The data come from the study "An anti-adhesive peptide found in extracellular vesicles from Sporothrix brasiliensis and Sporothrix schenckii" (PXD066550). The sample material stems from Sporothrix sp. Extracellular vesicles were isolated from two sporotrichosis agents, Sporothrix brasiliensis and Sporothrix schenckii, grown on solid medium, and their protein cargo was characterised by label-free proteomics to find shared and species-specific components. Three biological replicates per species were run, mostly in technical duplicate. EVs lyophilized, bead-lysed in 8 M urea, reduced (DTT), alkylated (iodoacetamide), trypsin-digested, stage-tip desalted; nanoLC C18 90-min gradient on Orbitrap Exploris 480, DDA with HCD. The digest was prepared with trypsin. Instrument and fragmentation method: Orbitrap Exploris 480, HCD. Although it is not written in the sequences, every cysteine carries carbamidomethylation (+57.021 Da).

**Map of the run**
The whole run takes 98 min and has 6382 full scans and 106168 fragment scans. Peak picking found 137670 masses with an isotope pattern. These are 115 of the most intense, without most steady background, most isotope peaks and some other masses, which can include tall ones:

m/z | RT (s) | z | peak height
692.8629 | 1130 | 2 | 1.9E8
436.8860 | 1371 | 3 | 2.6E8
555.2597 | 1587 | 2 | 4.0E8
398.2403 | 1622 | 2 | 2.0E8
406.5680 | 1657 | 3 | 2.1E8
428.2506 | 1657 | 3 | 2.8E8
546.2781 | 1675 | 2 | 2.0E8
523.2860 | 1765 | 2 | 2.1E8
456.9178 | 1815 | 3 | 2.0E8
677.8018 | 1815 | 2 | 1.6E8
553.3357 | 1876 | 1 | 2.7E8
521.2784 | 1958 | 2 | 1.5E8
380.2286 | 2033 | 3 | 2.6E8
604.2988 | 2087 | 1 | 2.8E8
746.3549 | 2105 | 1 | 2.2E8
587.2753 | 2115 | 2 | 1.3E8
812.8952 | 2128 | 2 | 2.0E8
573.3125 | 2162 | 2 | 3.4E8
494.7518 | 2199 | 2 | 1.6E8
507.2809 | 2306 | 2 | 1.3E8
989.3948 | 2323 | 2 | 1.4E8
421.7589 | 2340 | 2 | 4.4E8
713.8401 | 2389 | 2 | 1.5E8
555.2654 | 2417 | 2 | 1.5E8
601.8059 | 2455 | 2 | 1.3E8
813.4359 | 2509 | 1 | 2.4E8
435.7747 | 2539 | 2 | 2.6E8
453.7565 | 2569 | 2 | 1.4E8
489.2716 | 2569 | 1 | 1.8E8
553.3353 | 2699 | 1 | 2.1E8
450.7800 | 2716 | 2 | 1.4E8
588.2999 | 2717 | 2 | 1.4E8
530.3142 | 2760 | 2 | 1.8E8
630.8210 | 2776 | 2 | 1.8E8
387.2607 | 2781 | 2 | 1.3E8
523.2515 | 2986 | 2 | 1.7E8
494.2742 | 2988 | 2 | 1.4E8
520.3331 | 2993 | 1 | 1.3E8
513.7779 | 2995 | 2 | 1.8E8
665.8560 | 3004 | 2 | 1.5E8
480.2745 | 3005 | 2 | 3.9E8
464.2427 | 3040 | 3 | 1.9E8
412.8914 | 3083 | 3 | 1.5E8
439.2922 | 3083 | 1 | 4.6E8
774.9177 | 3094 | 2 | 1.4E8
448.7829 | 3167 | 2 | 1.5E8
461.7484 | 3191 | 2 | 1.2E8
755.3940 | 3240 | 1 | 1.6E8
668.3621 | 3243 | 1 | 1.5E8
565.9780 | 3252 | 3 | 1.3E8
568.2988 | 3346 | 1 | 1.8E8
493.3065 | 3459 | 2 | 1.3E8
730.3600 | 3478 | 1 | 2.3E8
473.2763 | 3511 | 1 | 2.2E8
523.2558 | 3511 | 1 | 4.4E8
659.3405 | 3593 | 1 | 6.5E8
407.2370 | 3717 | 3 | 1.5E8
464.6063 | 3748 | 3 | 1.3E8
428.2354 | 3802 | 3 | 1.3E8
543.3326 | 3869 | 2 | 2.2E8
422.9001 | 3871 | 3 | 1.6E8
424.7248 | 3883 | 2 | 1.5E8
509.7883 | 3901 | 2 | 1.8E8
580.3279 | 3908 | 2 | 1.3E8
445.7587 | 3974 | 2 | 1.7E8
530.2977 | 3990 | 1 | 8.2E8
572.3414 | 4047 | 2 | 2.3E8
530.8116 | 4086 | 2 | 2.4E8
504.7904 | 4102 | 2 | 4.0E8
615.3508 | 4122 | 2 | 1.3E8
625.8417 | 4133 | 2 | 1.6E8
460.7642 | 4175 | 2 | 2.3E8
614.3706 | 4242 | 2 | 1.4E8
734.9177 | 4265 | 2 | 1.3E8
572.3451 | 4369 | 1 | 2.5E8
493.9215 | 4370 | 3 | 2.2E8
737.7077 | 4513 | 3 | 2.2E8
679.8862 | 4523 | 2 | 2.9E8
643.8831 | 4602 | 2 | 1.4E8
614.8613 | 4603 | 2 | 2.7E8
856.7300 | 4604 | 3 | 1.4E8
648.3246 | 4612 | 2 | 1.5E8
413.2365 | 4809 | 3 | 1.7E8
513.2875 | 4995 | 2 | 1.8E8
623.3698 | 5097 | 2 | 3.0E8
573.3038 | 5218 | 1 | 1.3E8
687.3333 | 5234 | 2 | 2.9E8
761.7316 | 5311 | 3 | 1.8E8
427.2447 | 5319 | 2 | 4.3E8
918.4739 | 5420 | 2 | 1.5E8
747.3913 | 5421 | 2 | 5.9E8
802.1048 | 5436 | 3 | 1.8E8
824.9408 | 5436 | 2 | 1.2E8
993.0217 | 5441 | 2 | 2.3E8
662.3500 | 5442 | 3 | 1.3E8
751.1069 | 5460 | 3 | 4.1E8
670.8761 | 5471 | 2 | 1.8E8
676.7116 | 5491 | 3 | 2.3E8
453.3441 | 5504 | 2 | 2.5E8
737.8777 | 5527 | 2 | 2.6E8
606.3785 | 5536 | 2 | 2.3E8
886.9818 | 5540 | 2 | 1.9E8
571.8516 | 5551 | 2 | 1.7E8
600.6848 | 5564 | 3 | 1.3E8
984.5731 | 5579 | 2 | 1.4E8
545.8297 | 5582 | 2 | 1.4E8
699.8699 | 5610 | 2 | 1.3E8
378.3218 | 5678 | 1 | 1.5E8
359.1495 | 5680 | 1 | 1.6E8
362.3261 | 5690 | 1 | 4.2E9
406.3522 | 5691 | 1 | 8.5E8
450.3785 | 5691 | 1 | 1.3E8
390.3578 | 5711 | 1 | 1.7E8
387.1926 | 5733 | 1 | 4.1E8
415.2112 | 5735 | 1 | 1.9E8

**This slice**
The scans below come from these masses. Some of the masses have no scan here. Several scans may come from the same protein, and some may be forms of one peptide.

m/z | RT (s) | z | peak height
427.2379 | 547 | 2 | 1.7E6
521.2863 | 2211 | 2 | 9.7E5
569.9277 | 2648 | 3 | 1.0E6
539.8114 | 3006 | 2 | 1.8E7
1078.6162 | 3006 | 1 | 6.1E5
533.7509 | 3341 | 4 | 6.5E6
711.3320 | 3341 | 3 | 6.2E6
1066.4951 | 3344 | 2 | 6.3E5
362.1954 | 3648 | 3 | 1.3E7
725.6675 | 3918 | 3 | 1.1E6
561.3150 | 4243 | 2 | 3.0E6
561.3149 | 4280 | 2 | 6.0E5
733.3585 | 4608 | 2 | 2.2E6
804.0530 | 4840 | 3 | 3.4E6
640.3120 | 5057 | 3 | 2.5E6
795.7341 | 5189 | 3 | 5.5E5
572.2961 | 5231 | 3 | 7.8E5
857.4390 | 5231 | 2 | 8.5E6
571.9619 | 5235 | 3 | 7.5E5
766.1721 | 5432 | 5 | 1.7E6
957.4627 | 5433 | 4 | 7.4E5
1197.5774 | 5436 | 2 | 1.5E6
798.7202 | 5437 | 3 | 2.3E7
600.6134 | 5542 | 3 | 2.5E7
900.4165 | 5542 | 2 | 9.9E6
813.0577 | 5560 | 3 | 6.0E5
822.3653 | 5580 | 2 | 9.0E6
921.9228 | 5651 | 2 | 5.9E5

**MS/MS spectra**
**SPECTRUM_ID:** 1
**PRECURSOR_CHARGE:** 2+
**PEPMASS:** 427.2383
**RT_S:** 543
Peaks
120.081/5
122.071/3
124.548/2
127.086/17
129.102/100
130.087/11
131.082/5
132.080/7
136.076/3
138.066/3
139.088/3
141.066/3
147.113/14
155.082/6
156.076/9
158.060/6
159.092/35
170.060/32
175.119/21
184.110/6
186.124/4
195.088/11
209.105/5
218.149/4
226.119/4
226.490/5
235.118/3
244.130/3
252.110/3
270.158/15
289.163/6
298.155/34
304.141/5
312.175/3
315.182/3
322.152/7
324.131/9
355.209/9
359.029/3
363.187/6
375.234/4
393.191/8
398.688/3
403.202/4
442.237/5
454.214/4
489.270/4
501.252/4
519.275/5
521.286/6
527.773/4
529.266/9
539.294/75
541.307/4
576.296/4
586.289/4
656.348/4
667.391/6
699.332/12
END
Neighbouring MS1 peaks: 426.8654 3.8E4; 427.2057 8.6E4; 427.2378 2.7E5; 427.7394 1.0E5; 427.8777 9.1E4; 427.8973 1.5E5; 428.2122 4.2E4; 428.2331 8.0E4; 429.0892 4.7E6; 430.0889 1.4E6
Candidate: WKPSHAK 0.99
What each peak is:
| m/z | ion |
|---|---|
| 147.113 | y1 |
| 218.149 | y2 |
| 355.209 | y3 |
| 442.237 | y4 |
| 539.294 | y5 |
| 667.391 | y6 |
| 315.182 | b2 |
| 129.102 | y1-H2O |
| 130.087 | y1-NH3 |
| 521.286 | y5-H2O |
| 298.155 | b2-NH3 |
| 304.141 | int PSH-H2O |
| 322.152 | int PSH |
| 393.191 | int PSHA |
| 159.092 | Imm-W |

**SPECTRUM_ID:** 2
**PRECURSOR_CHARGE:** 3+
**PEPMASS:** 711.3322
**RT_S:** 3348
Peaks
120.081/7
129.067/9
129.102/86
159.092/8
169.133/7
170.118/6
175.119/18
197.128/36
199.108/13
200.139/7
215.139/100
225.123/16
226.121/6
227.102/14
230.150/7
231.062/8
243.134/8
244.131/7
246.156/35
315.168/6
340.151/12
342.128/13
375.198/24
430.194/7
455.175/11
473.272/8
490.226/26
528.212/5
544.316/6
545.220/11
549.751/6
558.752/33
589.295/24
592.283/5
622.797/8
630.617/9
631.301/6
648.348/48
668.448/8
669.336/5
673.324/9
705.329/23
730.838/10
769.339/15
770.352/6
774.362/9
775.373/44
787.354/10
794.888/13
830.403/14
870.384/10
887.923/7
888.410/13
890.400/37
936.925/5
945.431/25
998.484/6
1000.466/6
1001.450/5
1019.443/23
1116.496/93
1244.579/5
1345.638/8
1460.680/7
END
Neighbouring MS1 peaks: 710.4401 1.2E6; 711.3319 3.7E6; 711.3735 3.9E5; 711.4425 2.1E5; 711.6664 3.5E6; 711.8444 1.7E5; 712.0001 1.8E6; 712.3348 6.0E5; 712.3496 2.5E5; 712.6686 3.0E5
Candidate: EIDDAKDTKPEDWVDEAR 0.99
What each peak is:
| m/z | ion |
|---|---|
| 175.119 | y1 |
| 246.156 | y2 |
| 375.198 | y3 |
| 490.226 | y4 |
| 589.295 | y5 |
| 775.373 | y6 |
| 890.400 | y7 |
| 1019.443 | y8 |
| 1116.496 | y9 |
| 558.752 | y9++ |
| 622.797 | y10++ |
| 1345.638 | y11 |
| 673.324 | y11++ |
| 1460.680 | y12 |
| 730.838 | y12++ |
| 794.888 | y13++ |
| 830.403 | y14++ |
| 887.923 | y15++ |
| 592.283 | y15+++ |
| 945.431 | y16++ |
| 243.134 | b2 |
| 787.354 | b7 |
| 549.751 | y9-H2O++ |
| 936.925 | y16-NH3++ |
| 225.123 | b2-H2O |
| 340.151 | b3-H2O |
| 455.175 | b4-H2O |
| 769.339 | b7-H2O |
| 870.384 | b8-H2O |
| 998.484 | b9-H2O |
| 215.139 | a2 |
| 705.329 | p-H2O+++ |
| 199.108 | int PE-CO |
| 200.139 | int AK |
| 227.102 | int PE |
| 230.150 | int TK |
| 231.062 | int DD |
| 244.131 | int KD |
| 315.168 | int DAK |
| 342.128 | int PED |
| 430.194 | int DDAK |
| 473.272 | int KDTK |
| 528.212 | int PEDW |
| 159.092 | Imm-W |

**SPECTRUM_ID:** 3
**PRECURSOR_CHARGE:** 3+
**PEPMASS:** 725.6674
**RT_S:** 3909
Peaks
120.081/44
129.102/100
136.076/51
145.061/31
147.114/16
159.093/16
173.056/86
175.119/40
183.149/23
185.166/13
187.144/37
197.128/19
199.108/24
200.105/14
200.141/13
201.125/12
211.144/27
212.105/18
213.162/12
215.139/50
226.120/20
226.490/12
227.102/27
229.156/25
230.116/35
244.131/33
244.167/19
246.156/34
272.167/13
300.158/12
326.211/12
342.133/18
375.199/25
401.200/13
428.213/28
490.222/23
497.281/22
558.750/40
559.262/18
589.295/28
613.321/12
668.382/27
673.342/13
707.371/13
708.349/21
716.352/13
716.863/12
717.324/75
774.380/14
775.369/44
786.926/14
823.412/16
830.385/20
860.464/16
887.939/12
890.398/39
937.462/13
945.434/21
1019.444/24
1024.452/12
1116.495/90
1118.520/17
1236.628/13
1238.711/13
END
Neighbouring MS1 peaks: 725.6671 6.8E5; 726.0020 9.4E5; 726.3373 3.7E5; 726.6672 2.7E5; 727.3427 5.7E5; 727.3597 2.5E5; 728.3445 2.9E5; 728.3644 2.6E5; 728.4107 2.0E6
Against scan 2, this peptide measures about 43.01 Da heavier. The peaks in common include scan 2's y4, y5, y6, y7, y8, y9, y9++ and y16++.
Candidate: [+43.0058]-EIDDAKDTKPEDWVDEAR 0.90
What each peak is:
| m/z | ion |
|---|---|
| 175.119 | y1 |
| 246.156 | y2 |
| 375.199 | y3 |
| 490.222 | y4 |
| 589.295 | y5 |
| 775.369 | y6 |
| 890.398 | y7 |
| 1019.444 | y8 |
| 1116.495 | y9 |
| 558.750 | y9++ |
| 945.434 | y16++ |
| 173.056 | b1 |
| 145.061 | a1 |
| 159.093 | Imm-W |

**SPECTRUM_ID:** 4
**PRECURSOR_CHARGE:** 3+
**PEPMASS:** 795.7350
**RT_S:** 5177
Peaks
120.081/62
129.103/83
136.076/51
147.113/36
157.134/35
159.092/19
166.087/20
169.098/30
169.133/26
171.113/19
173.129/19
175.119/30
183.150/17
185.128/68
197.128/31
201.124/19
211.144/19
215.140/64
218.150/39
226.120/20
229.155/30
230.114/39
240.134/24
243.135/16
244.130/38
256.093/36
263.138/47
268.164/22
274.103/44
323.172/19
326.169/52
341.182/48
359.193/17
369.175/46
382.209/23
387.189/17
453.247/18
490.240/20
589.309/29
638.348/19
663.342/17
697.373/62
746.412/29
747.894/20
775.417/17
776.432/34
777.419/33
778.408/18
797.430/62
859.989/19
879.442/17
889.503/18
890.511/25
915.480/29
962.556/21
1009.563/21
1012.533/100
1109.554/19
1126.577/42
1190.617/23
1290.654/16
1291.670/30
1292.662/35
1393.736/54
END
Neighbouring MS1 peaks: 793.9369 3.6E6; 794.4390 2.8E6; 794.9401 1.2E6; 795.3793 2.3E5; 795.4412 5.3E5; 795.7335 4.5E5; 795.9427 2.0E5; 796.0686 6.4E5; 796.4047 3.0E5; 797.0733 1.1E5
Candidate: EGSLLEDFTPAVNPPKEIDDAK 0.90
What each peak is:
| m/z | ion |
|---|---|
| 147.113 | y1 |
| 218.150 | y2 |
| 915.480 | y8 |
| 1012.533 | y9 |
| 1126.577 | y10 |
| 1393.736 | y13 |
| 697.373 | y13++ |
| 747.894 | y14++ |
| 274.103 | b3 |
| 387.189 | b4 |
| 129.103 | y1-H2O |
| 201.124 | y2-NH3 |
| 1109.554 | y10-NH3 |
| 256.093 | b3-H2O |
| 369.175 | b4-H2O |
| 359.193 | a4 |
| 268.164 | int PAV |
| 382.209 | int PAVN |
| 120.081 | Imm-F |

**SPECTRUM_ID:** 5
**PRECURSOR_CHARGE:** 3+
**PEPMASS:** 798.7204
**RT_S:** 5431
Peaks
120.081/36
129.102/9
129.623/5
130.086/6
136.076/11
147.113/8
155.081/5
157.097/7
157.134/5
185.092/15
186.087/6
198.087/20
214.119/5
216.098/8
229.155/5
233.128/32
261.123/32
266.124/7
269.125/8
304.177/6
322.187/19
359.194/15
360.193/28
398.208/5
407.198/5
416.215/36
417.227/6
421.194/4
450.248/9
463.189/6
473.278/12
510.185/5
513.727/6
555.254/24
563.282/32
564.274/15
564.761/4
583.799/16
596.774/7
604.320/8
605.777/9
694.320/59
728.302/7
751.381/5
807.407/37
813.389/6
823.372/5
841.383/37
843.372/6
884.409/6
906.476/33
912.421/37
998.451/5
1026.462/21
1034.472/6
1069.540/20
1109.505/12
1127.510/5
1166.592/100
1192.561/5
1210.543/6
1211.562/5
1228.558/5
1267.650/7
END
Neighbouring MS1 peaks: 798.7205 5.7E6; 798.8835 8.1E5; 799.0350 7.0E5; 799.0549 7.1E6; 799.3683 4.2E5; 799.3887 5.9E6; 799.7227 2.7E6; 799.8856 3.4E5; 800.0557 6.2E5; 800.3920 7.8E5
Candidate: ALHQDEFANTTPYVIMFGPDK 0.99
What each peak is:
| m/z | ion |
|---|---|
| 147.113 | y1 |
| 359.194 | y3 |
| 416.215 | y4 |
| 563.282 | y5 |
| 807.407 | y7 |
| 906.476 | y8 |
| 1069.540 | y9 |
| 1166.592 | y10 |
| 583.799 | y10++ |
| 1267.650 | y11 |
| 322.187 | b3 |
| 450.248 | b4 |
| 694.320 | b6 |
| 841.383 | b7 |
| 421.194 | b7++ |
| 912.421 | b8 |
| 1026.462 | b9 |
| 1127.510 | b10 |
| 1228.558 | b11 |
| 129.102 | y1-H2O |
| 130.086 | y1-NH3 |
| 398.208 | y4-H2O |
| 304.177 | b3-H2O |
| 823.372 | b7-H2O |
| 1109.505 | b10-H2O |
| 555.254 | b10-H2O++ |
| 1210.543 | b11-H2O |
| 605.777 | b11-H2O++ |
| 157.134 | a2 |
| 813.389 | a7 |
| 155.081 | int GP |
| 186.087 | int AN |
| 198.087 | int NT-H2O |
| 216.098 | int NT |
| 233.128 | int PY-CO |
| 261.123 | int PY |
| 266.124 | int HQ |
| 360.193 | int PYV |
| 473.278 | int PYVI |
| 604.320 | int PYVIM |
| 751.381 | int PYVIMF |
| 120.081 | Imm-F |
| 136.076 | Imm-Y |

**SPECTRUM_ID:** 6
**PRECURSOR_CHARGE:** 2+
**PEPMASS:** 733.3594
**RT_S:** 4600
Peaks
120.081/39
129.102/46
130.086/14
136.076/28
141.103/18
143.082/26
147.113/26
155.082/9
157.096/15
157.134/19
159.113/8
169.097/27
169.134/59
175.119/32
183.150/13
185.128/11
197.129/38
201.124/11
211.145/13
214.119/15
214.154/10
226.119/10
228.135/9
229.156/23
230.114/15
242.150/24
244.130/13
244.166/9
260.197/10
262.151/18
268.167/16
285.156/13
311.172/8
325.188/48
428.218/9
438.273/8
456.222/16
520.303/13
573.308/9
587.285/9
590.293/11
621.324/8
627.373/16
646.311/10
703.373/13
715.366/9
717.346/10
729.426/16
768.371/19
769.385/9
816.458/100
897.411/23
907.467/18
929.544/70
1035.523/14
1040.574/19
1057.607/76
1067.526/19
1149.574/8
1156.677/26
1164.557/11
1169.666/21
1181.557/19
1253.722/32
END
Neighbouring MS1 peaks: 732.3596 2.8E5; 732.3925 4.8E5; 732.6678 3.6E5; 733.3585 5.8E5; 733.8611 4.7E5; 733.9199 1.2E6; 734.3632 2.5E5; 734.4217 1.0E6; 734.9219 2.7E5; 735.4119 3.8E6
Candidate: [+43.0058]-LQNGLECGGAYLK 0.90
What each peak is:
| m/z | ion |
|---|---|
| 147.113 | y1 |
| 260.197 | y2 |
| 768.371 | y7 |
| 897.411 | y8 |
| 1067.526 | y10 |
| 1181.557 | y11 |
| 157.096 | b1 |
| 285.156 | b2 |
| 456.222 | b4 |
| 130.086 | y1-NH3 |
| 646.311 | y12-H2O++ |
| 129.102 | a1 |
| 136.076 | Imm-Y |

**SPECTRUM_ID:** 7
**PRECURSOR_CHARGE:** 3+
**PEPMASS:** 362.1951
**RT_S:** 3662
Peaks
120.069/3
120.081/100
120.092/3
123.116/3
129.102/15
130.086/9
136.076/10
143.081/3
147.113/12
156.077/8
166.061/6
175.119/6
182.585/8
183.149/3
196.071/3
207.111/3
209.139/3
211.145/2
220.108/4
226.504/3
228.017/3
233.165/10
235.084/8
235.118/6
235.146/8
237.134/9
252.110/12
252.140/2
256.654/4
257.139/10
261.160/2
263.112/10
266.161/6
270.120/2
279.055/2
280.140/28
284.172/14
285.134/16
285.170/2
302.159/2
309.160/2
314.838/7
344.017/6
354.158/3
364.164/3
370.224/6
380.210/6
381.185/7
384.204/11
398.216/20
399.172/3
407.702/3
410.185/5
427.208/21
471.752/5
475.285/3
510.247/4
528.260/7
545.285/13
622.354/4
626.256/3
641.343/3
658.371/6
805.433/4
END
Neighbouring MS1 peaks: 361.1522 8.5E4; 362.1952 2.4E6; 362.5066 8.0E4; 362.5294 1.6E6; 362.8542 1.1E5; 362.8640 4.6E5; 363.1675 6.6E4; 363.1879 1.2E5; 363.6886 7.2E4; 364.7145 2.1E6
Candidate: [+43.0058]-VHFIFNHK 0.90
What each peak is:
| m/z | ion |
|---|---|
| 147.113 | y1 |
| 284.172 | y2 |
| 398.216 | y3 |
| 545.285 | y4 |
| 658.371 | y5 |
| 805.433 | y6 |
| 471.752 | y7++ |
| 314.838 | y7+++ |
| 143.081 | b1 |
| 280.140 | b2 |
| 427.208 | b3 |
| 129.102 | y1-H2O |
| 130.086 | y1-NH3 |
| 266.161 | y2-H2O |
| 381.185 | y3-NH3 |
| 528.260 | y4-NH3 |
| 641.343 | y5-NH3 |
| 233.165 | int FI-CO |
| 252.110 | int NH |
| 257.139 | int HF-CO |
| 261.160 | int FI |
| 285.134 | int HF |
| 120.081 | Imm-F |

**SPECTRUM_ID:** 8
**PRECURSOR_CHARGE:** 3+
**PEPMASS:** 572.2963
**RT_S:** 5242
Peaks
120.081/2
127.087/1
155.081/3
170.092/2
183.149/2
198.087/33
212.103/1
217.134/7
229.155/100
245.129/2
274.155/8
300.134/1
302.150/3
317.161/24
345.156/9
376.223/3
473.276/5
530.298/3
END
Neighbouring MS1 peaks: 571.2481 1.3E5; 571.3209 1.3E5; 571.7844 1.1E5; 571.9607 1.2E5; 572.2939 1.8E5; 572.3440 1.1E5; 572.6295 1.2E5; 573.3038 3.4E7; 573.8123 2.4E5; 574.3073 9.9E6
Candidate: no reliable match

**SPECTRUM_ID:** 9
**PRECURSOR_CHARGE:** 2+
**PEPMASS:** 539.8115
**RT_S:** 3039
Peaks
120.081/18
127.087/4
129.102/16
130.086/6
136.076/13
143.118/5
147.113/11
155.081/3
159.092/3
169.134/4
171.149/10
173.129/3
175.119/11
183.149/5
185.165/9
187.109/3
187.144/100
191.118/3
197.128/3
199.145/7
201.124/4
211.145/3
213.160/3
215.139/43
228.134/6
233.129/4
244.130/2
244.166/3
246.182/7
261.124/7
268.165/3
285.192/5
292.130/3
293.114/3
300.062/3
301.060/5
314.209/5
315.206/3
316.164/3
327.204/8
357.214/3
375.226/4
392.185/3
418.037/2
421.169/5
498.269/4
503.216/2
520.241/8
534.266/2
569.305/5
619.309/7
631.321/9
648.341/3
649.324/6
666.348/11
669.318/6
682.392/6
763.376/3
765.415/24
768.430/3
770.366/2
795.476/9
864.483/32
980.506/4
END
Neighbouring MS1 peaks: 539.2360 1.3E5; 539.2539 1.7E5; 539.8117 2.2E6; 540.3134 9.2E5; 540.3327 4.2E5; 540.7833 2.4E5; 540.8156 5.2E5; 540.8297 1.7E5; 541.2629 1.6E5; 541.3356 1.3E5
Candidate: TLVVQYEVK 0.99
What each peak is:
| m/z | ion |
|---|---|
| 147.113 | y1 |
| 246.182 | y2 |
| 375.226 | y3 |
| 666.348 | y5 |
| 765.415 | y6 |
| 864.483 | y7 |
| 215.139 | b2 |
| 314.209 | b3 |
| 129.102 | y1-H2O |
| 130.086 | y1-NH3 |
| 357.214 | y3-H2O |
| 648.341 | y5-H2O |
| 649.324 | y5-NH3 |
| 197.128 | b2-H2O |
| 187.144 | a2 |
| 171.149 | int VV-CO |
| 185.165 | int LV-CO |
| 199.145 | int VV |
| 213.160 | int LV |
| 228.134 | int VQ |
| 292.130 | int QY |
| 293.114 | int YE |
| 327.204 | int VVQ |
| 392.185 | int YEV |
| 520.241 | int VQYE |
| 136.076 | Imm-Y |

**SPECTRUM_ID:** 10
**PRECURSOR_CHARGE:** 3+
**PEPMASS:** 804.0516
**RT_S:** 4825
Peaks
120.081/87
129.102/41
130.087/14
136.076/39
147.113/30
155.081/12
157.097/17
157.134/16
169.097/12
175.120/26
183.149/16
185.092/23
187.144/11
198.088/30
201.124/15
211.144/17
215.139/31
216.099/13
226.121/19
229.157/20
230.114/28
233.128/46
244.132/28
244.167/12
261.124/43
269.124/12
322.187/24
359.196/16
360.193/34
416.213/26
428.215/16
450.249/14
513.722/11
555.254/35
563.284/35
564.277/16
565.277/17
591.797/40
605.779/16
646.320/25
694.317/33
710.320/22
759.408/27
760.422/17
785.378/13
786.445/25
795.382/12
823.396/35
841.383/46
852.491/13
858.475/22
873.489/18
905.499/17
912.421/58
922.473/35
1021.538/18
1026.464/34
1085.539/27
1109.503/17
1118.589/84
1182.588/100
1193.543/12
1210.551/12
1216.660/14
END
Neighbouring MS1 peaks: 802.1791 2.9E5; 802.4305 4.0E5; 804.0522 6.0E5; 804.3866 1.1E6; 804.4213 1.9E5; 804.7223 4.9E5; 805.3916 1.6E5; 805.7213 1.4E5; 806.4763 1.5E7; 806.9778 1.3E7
Compared with scan 5, the neutral mass is about 15.99 Da heavier. Shared peaks include that scan's b6, b7, b8, b9, y1, y3, y4 and y5. Moved by the same mass, divided by the ion's charge: scan 5's y7 to 823.396, y8 to 922.473, y9 to 1085.539, y10 to 1182.588, y10++ to 591.797.
Candidate: ALHQDEFANTTPYVIM[+15.9949]FGPDK 0.99
What each peak is:
| m/z | ion |
|---|---|
| 147.113 | y1 |
| 359.196 | y3 |
| 416.213 | y4 |
| 563.284 | y5 |
| 710.320 | y6 |
| 823.396 | y7 |
| 922.473 | y8 |
| 1085.539 | y9 |
| 1182.588 | y10 |
| 591.797 | y10++ |
| 785.378 | y14++ |
| 322.187 | b3 |
| 450.249 | b4 |
| 565.277 | b5 |
| 694.317 | b6 |
| 841.383 | b7 |
| 912.421 | b8 |
| 1026.464 | b9 |
| 129.102 | y1-H2O |
| 130.087 | y1-NH3 |
| 244.132 | y2-H2O |
| 646.320 | y6-CH4SO |
| 759.408 | y7-CH4SO |
| 858.475 | y8-CH4SO |
| 1021.538 | y9-CH4SO |
| 1118.589 | y10-CH4SO |
| 1109.503 | b10-H2O |
| 555.254 | b10-H2O++ |
| 1210.551 | b11-H2O |
| 605.779 | b11-H2O++ |
| 157.134 | a2 |
| 155.081 | int GP |
| 198.088 | int NT-H2O |
| 216.099 | int NT |
| 233.128 | int PY-CO |
| 261.124 | int PY |
| 360.193 | int PYV |
| 120.081 | Imm-F |
| 136.076 | Imm-Y |

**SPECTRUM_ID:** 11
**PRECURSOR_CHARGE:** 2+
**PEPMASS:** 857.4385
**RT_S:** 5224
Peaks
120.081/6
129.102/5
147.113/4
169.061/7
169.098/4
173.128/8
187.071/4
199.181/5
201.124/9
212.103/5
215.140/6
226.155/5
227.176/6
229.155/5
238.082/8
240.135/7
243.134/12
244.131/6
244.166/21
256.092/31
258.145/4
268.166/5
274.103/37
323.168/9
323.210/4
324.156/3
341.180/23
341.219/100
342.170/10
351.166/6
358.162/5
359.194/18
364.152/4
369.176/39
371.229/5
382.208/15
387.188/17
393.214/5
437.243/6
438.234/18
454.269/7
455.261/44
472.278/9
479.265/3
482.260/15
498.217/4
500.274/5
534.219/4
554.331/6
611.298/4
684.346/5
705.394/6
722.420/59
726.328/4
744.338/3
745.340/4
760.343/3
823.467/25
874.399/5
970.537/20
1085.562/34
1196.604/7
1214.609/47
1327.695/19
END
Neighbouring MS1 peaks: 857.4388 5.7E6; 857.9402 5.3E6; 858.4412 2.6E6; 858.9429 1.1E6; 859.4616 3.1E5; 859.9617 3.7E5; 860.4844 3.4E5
Relative to scan 4, this peptide measures about 671.32 Da lighter. Recurring here: that scan's b3, b4 and y1. Moved by the same mass: scan 4's y8 to 244.166 (y2 here), y9 to 341.219 (y3 here), y10 to 455.261 (y4 here), y13 to 722.420 (y7 here).
Candidate: EGSLLEDFTPAVNPPK 0.99
What each peak is:
| m/z | ion |
|---|---|
| 147.113 | y1 |
| 244.166 | y2 |
| 341.219 | y3 |
| 455.261 | y4 |
| 554.331 | y5 |
| 722.420 | y7 |
| 823.467 | y8 |
| 970.537 | y9 |
| 1085.562 | y10 |
| 1214.609 | y11 |
| 1327.695 | y12 |
| 187.071 | b2 |
| 274.103 | b3 |
| 387.188 | b4 |
| 500.274 | b5 |
| 744.338 | b7 |
| 129.102 | y1-H2O |
| 226.155 | y2-H2O |
| 323.210 | y3-H2O |
| 438.234 | y4-NH3 |
| 705.394 | y7-NH3 |
| 1196.604 | y11-H2O |
| 169.061 | b2-H2O |
| 256.092 | b3-H2O |
| 369.176 | b4-H2O |
| 482.260 | b5-H2O |
| 726.328 | b7-H2O |
| 359.194 | a4 |
| 472.278 | a5 |
| 169.098 | int PA |
| 173.128 | int SL-CO |
| 199.181 | int LL-CO |
| 201.124 | int SL |
| 212.103 | int NP |
| 215.140 | int LE-CO |
| 227.176 | int LL |
| 240.135 | int GSL-H2O |
| 243.134 | int LE |
| 258.145 | int GSL |
| 268.166 | int PAV |
| 358.162 | int LED |
| 364.152 | int DFT |
| 371.229 | int GSLL |
| 382.208 | int PAVN |
| 479.265 | int PAVNP |
| 120.081 | Imm-F |

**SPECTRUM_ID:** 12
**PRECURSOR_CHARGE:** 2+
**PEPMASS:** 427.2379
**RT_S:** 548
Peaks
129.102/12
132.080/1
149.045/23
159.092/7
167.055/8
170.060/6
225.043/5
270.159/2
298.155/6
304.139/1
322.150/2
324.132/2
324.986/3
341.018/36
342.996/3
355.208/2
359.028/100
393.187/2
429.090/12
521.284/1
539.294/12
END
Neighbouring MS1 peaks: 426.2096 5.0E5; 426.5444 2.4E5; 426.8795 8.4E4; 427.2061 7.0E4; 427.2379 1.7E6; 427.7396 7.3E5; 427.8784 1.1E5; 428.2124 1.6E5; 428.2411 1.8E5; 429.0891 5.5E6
Candidate: WKPSHAK 0.90
What each peak is:
| m/z | ion |
|---|---|
| 355.208 | y3 |
| 539.294 | y5 |
| 129.102 | y1-H2O |
| 521.284 | y5-H2O |
| 298.155 | b2-NH3 |
| 159.092 | Imm-W |

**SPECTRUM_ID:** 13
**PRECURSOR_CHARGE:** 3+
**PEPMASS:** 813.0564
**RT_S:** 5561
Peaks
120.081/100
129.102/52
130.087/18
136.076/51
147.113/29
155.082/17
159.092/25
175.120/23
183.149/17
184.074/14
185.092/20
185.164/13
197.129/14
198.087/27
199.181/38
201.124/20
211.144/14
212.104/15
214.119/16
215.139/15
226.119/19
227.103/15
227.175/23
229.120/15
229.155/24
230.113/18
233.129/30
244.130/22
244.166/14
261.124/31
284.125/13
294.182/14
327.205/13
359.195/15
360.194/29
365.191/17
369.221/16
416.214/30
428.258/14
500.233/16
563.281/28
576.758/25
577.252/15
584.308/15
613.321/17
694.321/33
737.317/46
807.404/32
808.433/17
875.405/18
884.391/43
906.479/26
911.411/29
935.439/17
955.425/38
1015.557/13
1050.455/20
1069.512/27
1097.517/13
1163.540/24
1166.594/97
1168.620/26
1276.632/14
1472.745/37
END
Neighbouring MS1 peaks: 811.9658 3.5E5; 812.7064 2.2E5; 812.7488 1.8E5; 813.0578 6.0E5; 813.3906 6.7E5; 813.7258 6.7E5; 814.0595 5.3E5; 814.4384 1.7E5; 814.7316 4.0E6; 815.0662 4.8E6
Against scan 5, the neutral mass is about 43.01 Da heavier. Recurring here: that scan's y1, y3, y4, y5, y7, y8 and y10. Shifted by that mass: that scan's b3 to 365.191, b6 to 737.317, b7 to 884.391, b8 to 955.425.
Candidate: [+43.0058]-ALHQDEFANTTPYVIMFGPDK 0.90
What each peak is:
| m/z | ion |
|---|---|
| 147.113 | y1 |
| 359.195 | y3 |
| 416.214 | y4 |
| 563.281 | y5 |
| 694.321 | y6 |
| 807.404 | y7 |
| 906.479 | y8 |
| 1166.594 | y10 |
| 365.191 | b3 |
| 737.317 | b6 |
| 884.391 | b7 |
| 955.425 | b8 |
| 129.102 | y1-H2O |
| 130.087 | y1-NH3 |
| 244.130 | y2-H2O |
| 576.758 | b10-H2O++ |
| 577.252 | b10-NH3++ |
| 155.082 | int GP |
| 233.129 | int PY-CO |
| 261.124 | int PY |
| 360.194 | int PYV |
| 120.081 | Imm-F |
| 136.076 | Imm-Y |

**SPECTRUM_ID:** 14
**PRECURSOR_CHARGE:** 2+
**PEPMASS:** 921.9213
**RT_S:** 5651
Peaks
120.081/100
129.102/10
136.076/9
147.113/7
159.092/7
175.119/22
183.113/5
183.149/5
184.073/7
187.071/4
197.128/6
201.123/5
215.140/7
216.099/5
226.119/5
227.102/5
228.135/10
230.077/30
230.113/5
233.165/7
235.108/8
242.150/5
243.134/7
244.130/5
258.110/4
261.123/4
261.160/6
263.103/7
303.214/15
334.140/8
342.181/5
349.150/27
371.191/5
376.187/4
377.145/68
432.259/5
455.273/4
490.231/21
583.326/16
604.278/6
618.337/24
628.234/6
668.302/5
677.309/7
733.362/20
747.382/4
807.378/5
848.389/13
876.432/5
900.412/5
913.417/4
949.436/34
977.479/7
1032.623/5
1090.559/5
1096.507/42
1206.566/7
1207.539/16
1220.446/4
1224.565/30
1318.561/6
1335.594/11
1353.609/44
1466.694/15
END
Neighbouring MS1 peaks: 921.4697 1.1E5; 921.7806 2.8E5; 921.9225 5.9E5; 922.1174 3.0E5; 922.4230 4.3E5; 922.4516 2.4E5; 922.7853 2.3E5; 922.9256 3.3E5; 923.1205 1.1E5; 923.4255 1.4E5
Candidate: [+43.0058]-ADFLEQFTDDWEKR 0.90
What each peak is:
| m/z | ion |
|---|---|
| 175.119 | y1 |
| 303.214 | y2 |
| 432.259 | y3 |
| 618.337 | y4 |
| 733.362 | y5 |
| 848.389 | y6 |
| 949.436 | y7 |
| 1096.507 | y8 |
| 1224.565 | y9 |
| 1353.609 | y10 |
| 677.309 | y10++ |
| 1466.694 | y11 |
| 807.378 | y12++ |
| 230.077 | b2 |
| 377.145 | b3 |
| 490.231 | b4 |
| 1207.539 | y9-NH3 |
| 604.278 | y9-NH3++ |
| 1335.594 | y10-H2O |
| 668.302 | y10-H2O++ |
| 349.150 | a3 |
| 215.140 | int LE-CO |
| 230.113 | int EQ-CO |
| 233.165 | int FL-CO |
| 235.108 | int DF-CO |
| 243.134 | int LE |
| 258.110 | int EQ |
| 261.160 | int FL |
| 263.103 | int DF |
| 371.191 | int LEQ |
| 376.187 | int DFL |
| 120.081 | Imm-F |
| 159.092 | Imm-W |

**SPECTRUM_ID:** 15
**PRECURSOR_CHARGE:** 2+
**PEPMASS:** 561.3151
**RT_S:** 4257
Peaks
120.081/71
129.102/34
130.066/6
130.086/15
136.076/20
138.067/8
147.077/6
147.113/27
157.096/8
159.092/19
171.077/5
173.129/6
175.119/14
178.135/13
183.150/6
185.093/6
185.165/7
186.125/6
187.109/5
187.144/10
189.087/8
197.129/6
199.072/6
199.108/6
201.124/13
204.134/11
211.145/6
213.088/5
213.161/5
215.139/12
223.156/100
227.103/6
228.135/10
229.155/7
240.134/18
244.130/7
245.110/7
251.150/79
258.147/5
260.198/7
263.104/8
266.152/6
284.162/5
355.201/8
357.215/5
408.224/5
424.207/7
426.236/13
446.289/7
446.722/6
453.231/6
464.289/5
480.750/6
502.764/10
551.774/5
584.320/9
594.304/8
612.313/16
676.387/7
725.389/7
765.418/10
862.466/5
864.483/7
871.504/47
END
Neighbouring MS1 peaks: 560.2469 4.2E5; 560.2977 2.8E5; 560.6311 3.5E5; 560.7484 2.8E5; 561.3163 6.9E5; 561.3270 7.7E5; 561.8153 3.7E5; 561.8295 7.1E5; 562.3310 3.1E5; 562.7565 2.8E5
Candidate: [+43.0058]-TLVVQYEVK 0.40
What each peak is:
| m/z | ion |
|---|---|
| 147.113 | y1 |
| 765.418 | y6 |
| 864.483 | y7 |
| 258.147 | b2 |
| 357.215 | b3 |
| 129.102 | y1-H2O |
| 130.086 | y1-NH3 |
| 229.155 | y2-NH3 |
| 240.134 | b2-H2O |
| 136.076 | Imm-Y |

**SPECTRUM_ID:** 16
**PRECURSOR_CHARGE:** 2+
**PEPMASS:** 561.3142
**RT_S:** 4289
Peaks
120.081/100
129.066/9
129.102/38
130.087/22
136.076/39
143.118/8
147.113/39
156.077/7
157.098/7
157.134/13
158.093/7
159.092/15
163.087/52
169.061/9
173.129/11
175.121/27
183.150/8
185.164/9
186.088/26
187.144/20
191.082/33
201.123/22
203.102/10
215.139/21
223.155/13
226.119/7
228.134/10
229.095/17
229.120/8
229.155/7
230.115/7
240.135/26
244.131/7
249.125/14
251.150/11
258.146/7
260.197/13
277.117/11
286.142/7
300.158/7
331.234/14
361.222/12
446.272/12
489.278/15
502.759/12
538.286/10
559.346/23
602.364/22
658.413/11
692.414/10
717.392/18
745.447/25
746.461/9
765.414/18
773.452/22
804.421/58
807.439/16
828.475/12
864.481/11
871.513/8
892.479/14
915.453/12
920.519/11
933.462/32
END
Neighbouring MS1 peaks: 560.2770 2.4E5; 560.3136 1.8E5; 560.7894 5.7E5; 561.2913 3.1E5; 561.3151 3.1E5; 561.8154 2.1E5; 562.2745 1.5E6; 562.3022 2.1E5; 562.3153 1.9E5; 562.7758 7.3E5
Relative to scan 9, the neutral mass is about 43.01 Da heavier. Shared peaks include scan 9's y1, y6 and y7. Moved by the same mass: that scan's b2 to 258.146.
Candidate: [+43.0058]-TLVVQYEVK 0.85
What each peak is:
| m/z | ion |
|---|---|
| 147.113 | y1 |
| 538.286 | y4 |
| 765.414 | y6 |
| 864.481 | y7 |
| 258.146 | b2 |
| 129.102 | y1-H2O |
| 130.087 | y1-NH3 |
| 229.155 | y2-NH3 |
| 240.135 | b2-H2O |
| 136.076 | Imm-Y |

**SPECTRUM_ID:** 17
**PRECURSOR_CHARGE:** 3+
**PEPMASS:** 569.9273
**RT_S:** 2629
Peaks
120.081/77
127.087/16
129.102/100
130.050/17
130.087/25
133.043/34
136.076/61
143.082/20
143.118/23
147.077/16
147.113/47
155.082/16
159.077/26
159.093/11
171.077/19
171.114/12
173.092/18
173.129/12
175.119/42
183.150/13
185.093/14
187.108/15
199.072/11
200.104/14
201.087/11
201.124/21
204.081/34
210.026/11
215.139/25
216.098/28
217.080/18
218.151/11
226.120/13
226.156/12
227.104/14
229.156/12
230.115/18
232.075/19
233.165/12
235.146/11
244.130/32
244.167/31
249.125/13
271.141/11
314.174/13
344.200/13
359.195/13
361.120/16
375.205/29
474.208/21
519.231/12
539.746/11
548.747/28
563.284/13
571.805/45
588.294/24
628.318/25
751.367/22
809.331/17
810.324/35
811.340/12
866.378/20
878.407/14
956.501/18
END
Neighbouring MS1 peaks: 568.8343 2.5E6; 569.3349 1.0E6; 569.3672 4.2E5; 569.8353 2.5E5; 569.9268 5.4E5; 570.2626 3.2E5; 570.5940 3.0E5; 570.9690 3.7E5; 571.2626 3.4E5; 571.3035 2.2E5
Candidate: CAEVSGCGPWTKPMK 0.90
What each peak is:
| m/z | ion |
|---|---|
| 147.113 | y1 |
| 375.205 | y3 |
| 232.075 | b2 |
| 361.120 | b3 |
| 129.102 | y1-H2O |
| 130.087 | y1-NH3 |
| 133.043 | a1 |
| 204.081 | a2 |
| 159.093 | Imm-W |

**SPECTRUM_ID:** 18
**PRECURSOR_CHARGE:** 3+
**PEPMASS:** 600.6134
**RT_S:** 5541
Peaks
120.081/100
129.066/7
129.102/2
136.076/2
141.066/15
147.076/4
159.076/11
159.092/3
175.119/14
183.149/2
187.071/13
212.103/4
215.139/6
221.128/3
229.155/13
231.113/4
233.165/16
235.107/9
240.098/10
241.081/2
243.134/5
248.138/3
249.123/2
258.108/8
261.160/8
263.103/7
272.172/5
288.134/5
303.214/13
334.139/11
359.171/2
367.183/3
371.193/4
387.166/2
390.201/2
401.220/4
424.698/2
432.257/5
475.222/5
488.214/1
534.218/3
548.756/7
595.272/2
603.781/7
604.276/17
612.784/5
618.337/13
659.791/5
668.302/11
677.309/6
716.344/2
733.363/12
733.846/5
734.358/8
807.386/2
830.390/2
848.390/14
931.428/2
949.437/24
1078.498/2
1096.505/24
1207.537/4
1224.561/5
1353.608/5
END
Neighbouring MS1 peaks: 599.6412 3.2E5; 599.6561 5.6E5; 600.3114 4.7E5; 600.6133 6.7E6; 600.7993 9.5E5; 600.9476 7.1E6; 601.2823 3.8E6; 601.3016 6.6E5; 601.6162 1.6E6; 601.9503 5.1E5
Compared with scan 14, the neutral mass is about 43.01 Da lighter. Recurring here: that scan's y5, y6, y7, y8, y9, y10, y10++ and y12++. Moved by the same mass: that scan's b2 to 187.071, b3 to 334.139.
Candidate: ADFLEQFTDDWEKR 0.99
What each peak is:
| m/z | ion |
|---|---|
| 175.119 | y1 |
| 303.214 | y2 |
| 432.257 | y3 |
| 618.337 | y4 |
| 733.363 | y5 |
| 367.183 | y5++ |
| 848.390 | y6 |
| 424.698 | y6++ |
| 949.437 | y7 |
| 475.222 | y7++ |
| 1096.505 | y8 |
| 548.756 | y8++ |
| 1224.561 | y9 |
| 612.784 | y9++ |
| 1353.608 | y10 |
| 677.309 | y10++ |
| 733.846 | y11++ |
| 807.386 | y12++ |
| 187.071 | b2 |
| 334.139 | b3 |
| 931.428 | y7-H2O |
| 1078.498 | y8-H2O |
| 1207.537 | y9-NH3 |
| 603.781 | y9-H2O++ |
| 604.276 | y9-NH3++ |
| 668.302 | y10-H2O++ |
| 159.076 | a2 |
| 215.139 | int LE-CO |
| 221.128 | int FT-CO |
| 231.113 | int FT-H2O |
| 233.165 | int FL-CO |
| 235.107 | int DF-CO |
| 240.098 | int EQ-H2O |
| 243.134 | int LE |
| 249.123 | int FT |
| 258.108 | int EQ |
| 261.160 | int FL |
| 263.103 | int DF |
| 371.193 | int LEQ |
| 390.201 | int FLE |
| 120.081 | Imm-F |
| 159.092 | Imm-W |

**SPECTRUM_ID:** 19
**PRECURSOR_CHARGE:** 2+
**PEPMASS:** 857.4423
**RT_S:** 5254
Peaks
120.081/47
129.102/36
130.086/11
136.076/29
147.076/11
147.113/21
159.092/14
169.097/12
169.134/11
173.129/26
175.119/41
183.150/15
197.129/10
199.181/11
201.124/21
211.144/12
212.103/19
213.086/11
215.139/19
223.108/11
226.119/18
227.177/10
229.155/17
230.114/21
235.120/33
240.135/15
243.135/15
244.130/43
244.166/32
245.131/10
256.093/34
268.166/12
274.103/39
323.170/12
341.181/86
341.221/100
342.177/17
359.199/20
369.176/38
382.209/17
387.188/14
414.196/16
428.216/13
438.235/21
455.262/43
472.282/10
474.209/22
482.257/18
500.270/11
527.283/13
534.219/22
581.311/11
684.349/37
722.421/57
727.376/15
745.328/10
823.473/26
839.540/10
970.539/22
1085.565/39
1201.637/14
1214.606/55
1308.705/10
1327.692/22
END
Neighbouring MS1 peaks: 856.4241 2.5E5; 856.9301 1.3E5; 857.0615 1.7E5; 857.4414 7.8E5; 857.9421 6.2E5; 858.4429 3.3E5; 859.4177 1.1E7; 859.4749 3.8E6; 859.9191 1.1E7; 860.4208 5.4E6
Same precursor as scan 11. Shared peaks include scan 11's y3, y4, y7, y8, y9, y10, y11 and y12.
Candidate: EGSLLEDFTPAVNPPK 0.99
What each peak is:
| m/z | ion |
|---|---|
| 147.113 | y1 |
| 244.166 | y2 |
| 341.221 | y3 |
| 455.262 | y4 |
| 722.421 | y7 |
| 823.473 | y8 |
| 970.539 | y9 |
| 1085.565 | y10 |
| 1214.606 | y11 |
| 1327.692 | y12 |
| 274.103 | b3 |
| 387.188 | b4 |
| 500.270 | b5 |
| 129.102 | y1-H2O |
| 130.086 | y1-NH3 |
| 438.235 | y4-NH3 |
| 256.093 | b3-H2O |
| 369.176 | b4-H2O |
| 482.257 | b5-H2O |
| 169.097 | int PA |
| 173.129 | int SL-CO |
| 199.181 | int LL-CO |
| 201.124 | int SL |
| 212.103 | int NP |
| 215.139 | int LE-CO |
| 227.177 | int LL |
| 243.135 | int LE |
| 268.166 | int PAV |
| 382.209 | int PAVN |
| 120.081 | Imm-F |

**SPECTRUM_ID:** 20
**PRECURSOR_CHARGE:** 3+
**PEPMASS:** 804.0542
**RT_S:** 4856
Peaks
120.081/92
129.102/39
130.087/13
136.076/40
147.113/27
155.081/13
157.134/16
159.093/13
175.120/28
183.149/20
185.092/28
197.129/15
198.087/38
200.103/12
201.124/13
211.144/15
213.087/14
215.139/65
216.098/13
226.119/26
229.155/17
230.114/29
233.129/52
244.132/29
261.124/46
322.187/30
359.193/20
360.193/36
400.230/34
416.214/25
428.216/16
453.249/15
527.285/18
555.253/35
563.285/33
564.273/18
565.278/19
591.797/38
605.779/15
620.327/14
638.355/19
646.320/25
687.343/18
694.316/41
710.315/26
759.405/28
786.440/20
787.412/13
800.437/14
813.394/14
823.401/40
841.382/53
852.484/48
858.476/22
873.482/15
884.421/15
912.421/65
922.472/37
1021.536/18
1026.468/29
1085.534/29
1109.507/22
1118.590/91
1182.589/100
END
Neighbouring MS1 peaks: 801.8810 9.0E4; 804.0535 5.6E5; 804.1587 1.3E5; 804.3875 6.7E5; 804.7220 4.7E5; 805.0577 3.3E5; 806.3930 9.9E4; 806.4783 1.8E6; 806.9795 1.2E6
Same precursor as scan 10. Shared peaks include that scan's y4, y5, y6, y7, y8, y9, y10 and y10++.
Candidate: ALHQDEFANTTPYVIM[+15.9949]FGPDK 0.99
What each peak is:
| m/z | ion |
|---|---|
| 147.113 | y1 |
| 359.193 | y3 |
| 416.214 | y4 |
| 563.285 | y5 |
| 710.315 | y6 |
| 823.401 | y7 |
| 922.472 | y8 |
| 1085.534 | y9 |
| 1182.589 | y10 |
| 591.797 | y10++ |
| 322.187 | b3 |
| 565.278 | b5 |
| 694.316 | b6 |
| 841.382 | b7 |
| 912.421 | b8 |
| 1026.468 | b9 |
| 129.102 | y1-H2O |
| 130.087 | y1-NH3 |
| 244.132 | y2-H2O |
| 646.320 | y6-CH4SO |
| 759.405 | y7-CH4SO |
| 858.476 | y8-CH4SO |
| 1021.536 | y9-CH4SO |
| 1118.590 | y10-CH4SO |
| 1109.507 | b10-H2O |
| 555.253 | b10-H2O++ |
| 605.779 | b11-H2O++ |
| 157.134 | a2 |
| 813.394 | a7 |
| 884.421 | a8 |
| 155.081 | int GP |
| 185.092 | int PD-CO |
| 198.087 | int NT-H2O |
| 213.087 | int PD |
| 216.098 | int NT |
| 233.129 | int PY-CO |
| 261.124 | int PY |
| 360.193 | int PYV |
| 120.081 | Imm-F |
| 136.076 | Imm-Y |

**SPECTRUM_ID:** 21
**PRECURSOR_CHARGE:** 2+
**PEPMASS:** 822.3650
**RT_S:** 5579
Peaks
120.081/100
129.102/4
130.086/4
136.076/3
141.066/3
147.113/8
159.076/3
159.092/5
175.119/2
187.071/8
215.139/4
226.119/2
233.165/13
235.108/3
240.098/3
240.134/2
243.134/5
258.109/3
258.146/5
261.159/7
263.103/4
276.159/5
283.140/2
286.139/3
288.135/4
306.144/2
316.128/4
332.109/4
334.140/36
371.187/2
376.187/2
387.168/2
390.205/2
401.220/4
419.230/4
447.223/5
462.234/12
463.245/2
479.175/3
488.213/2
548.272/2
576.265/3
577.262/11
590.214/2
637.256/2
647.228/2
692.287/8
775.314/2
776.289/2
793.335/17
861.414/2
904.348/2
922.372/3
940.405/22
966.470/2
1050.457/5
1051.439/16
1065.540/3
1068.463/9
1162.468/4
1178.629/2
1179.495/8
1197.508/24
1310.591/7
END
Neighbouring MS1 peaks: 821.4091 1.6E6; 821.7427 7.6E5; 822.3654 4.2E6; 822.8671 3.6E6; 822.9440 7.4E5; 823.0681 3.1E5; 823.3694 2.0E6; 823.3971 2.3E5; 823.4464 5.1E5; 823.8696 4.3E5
Against scan 18, the neutral mass is about 156.10 Da lighter. Recurring here: scan 18's b2 and b3. Shifted by that mass: scan 18's y2 to 147.113 (y1 here), y4 to 462.234 (y3 here), y5 to 577.262 (y4 here), y6 to 692.287 (y5 here), y7 to 793.335 (y6 here).
Candidate: ADFLEQFTDDWEK 0.99
What each peak is:
| m/z | ion |
|---|---|
| 147.113 | y1 |
| 462.234 | y3 |
| 577.262 | y4 |
| 692.287 | y5 |
| 793.335 | y6 |
| 940.405 | y7 |
| 1068.463 | y8 |
| 1197.508 | y9 |
| 1310.591 | y10 |
| 187.071 | b2 |
| 334.140 | b3 |
| 447.223 | b4 |
| 576.265 | b5 |
| 129.102 | y1-H2O |
| 130.086 | y1-NH3 |
| 258.146 | y2-H2O |
| 1051.439 | y8-NH3 |
| 1179.495 | y9-H2O |
| 316.128 | b3-H2O |
| 159.076 | a2 |
| 306.144 | a3 |
| 419.230 | a4 |
| 548.272 | a5 |
| 215.139 | int LE-CO |
| 233.165 | int FL-CO |
| 235.108 | int DF-CO |
| 240.098 | int EQ-H2O |
| 243.134 | int LE |
| 258.109 | int EQ |
| 261.159 | int FL |
| 263.103 | int DF |
| 332.109 | int TDD |
| 376.187 | int DFL |
| 390.205 | int FLE |
| 479.175 | int FTDD |
| 120.081 | Imm-F |
| 159.092 | Imm-W |

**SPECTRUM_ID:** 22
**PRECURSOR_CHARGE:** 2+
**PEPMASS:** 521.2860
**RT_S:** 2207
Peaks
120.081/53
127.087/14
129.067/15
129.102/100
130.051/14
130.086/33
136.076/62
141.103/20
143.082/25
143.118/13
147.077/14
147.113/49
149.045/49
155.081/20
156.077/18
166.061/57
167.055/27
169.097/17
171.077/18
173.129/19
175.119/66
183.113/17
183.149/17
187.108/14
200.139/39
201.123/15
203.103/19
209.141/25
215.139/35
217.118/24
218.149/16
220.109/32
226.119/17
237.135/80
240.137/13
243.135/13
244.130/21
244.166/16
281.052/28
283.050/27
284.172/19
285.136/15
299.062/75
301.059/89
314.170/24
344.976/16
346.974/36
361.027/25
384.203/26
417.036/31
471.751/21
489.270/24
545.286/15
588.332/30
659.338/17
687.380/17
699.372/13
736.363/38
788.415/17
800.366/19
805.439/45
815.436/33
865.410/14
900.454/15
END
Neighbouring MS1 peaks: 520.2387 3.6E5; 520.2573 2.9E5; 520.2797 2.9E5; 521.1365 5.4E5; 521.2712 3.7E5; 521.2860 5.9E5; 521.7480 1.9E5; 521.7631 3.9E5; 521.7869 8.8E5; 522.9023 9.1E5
Against scan 7, the neutral mass is about 43.01 Da lighter. Shared peaks include that scan's y1, y2, y4, y6 and y7++. Moved by the same mass: that scan's b2 to 237.135, b3 to 384.203.
Candidate: VHFIFNHK 0.99
What each peak is:
| m/z | ion |
|---|---|
| 147.113 | y1 |
| 284.172 | y2 |
| 545.286 | y4 |
| 805.439 | y6 |
| 471.751 | y7++ |
| 237.135 | b2 |
| 384.203 | b3 |
| 129.102 | y1-H2O |
| 130.086 | y1-NH3 |
| 788.415 | y6-NH3 |
| 209.141 | a2 |
| 120.081 | Imm-F |

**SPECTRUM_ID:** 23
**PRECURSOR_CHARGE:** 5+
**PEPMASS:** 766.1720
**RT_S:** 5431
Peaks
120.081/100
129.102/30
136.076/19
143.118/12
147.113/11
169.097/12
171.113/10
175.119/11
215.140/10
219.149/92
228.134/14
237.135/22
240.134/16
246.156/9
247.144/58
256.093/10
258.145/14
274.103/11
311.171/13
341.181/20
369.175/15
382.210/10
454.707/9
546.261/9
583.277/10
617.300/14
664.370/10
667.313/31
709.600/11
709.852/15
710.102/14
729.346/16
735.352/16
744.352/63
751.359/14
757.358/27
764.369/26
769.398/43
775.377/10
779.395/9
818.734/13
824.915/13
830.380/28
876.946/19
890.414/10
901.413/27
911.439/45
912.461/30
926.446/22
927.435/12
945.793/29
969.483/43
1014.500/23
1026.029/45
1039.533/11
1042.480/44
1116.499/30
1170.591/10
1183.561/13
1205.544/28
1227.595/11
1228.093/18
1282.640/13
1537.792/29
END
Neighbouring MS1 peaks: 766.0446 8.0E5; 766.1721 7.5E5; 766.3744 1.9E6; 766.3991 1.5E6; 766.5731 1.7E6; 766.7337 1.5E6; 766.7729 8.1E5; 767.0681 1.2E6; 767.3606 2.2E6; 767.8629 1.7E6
Relative to scan 2, the neutral mass is about 1694.85 Da heavier. The peaks in common include scan 2's y1, y2, y6, y7 and y9.
Candidate: EGSLLEDFTPAVNPPKEIDDAKDTKPEDWVDEAR 0.90
What each peak is:
| m/z | ion |
|---|---|
| 175.119 | y1 |
| 246.156 | y2 |
| 775.377 | y6 |
| 890.414 | y7 |
| 1116.499 | y9 |
| 1227.595 | y21++ |
| 818.734 | y21+++ |
| 945.793 | y25+++ |
| 274.103 | b3 |
| 744.352 | b7 |
| 969.483 | b18++ |
| 757.358 | y6-H2O |
| 256.093 | b3-H2O |
| 369.175 | b4-H2O |
| 240.134 | int GSL-H2O |
| 258.145 | int GSL |
| 311.171 | int VNP |
| 382.210 | int PAVN |
| 120.081 | Imm-F |
| 1228.093 | y21++ isotope |

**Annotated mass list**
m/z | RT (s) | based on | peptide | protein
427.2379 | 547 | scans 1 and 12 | WKPSHAK | Calnexin (A0ABP0C9B1)
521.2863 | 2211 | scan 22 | VHFIFNHK | Calnexin (A0ABP0C9B1)
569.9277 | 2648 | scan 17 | CAEVSGCGPWTKPMK | Calnexin (A0ABP0C9B1)
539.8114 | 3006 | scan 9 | TLVVQYEVK | Calnexin (A0ABP0C9B1)
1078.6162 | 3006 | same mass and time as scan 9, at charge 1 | TLVVQYEVK | Calnexin (A0ABP0C9B1)
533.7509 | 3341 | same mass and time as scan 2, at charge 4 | EIDDAKDTKPEDWVDEAR | Calnexin (A0ABP0C9B1)
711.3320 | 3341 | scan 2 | EIDDAKDTKPEDWVDEAR | Calnexin (A0ABP0C9B1)
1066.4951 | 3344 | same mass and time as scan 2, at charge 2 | EIDDAKDTKPEDWVDEAR | Calnexin (A0ABP0C9B1)
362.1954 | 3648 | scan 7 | [+43.0058]-VHFIFNHK | Calnexin (A0ABP0C9B1)
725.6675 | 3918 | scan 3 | [+43.0058]-EIDDAKDTKPEDWVDEAR | Calnexin (A0ABP0C9B1)
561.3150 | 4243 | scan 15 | [+43.0058]-TLVVQYEVK (only a guess) | Calnexin (A0ABP0C9B1), if the peptide is right
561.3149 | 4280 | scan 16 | [+43.0058]-TLVVQYEVK | Calnexin (A0ABP0C9B1)
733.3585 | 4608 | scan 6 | [+43.0058]-LQNGLECGGAYLK | Calnexin (A0ABP0C9B1)
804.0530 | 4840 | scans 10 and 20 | ALHQDEFANTTPYVIM[+15.9949]FGPDK | Calnexin (A0ABP0C9B1)
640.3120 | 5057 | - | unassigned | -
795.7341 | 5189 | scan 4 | EGSLLEDFTPAVNPPKEIDDAK | Calnexin (A0ABP0C9B1)
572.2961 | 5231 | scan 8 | unassigned | -
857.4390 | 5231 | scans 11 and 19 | EGSLLEDFTPAVNPPK | Calnexin (A0ABP0C9B1)
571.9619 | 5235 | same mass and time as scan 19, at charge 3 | EGSLLEDFTPAVNPPK | Calnexin (A0ABP0C9B1)
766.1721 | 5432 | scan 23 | EGSLLEDFTPAVNPPKEIDDAKDTKPEDWVDEAR | Calnexin (A0ABP0C9B1)
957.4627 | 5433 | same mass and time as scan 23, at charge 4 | EGSLLEDFTPAVNPPKEIDDAKDTKPEDWVDEAR | Calnexin (A0ABP0C9B1)
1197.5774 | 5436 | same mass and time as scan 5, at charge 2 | ALHQDEFANTTPYVIMFGPDK | Calnexin (A0ABP0C9B1)
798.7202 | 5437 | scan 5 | ALHQDEFANTTPYVIMFGPDK | Calnexin (A0ABP0C9B1)
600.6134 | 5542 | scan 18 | ADFLEQFTDDWEKR | Calnexin (A0ABP0C9B1)
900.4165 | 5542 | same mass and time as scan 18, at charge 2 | ADFLEQFTDDWEKR | Calnexin (A0ABP0C9B1)
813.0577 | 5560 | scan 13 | [+43.0058]-ALHQDEFANTTPYVIMFGPDK | Calnexin (A0ABP0C9B1)
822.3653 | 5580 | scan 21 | ADFLEQFTDDWEK | Calnexin (A0ABP0C9B1)
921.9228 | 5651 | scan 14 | [+43.0058]-ADFLEQFTDDWEKR | Calnexin (A0ABP0C9B1)

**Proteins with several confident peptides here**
- Scans 1, 2, 3, 4, 5, 6, 7, 9, 10, 11, 12, 13, 14, 16, 17, 18, 19, 20, 21, 22 and 23: 12 peptides of Calnexin (SEUCBS140593_006970, A0ABP0C9B1, Sporothrix eucalyptigena). These scans cover residues 50-70, 131-152, 159-179, 186-193, 241-274 and 342-356 of its 568 residues. Scan 15 may belong here too.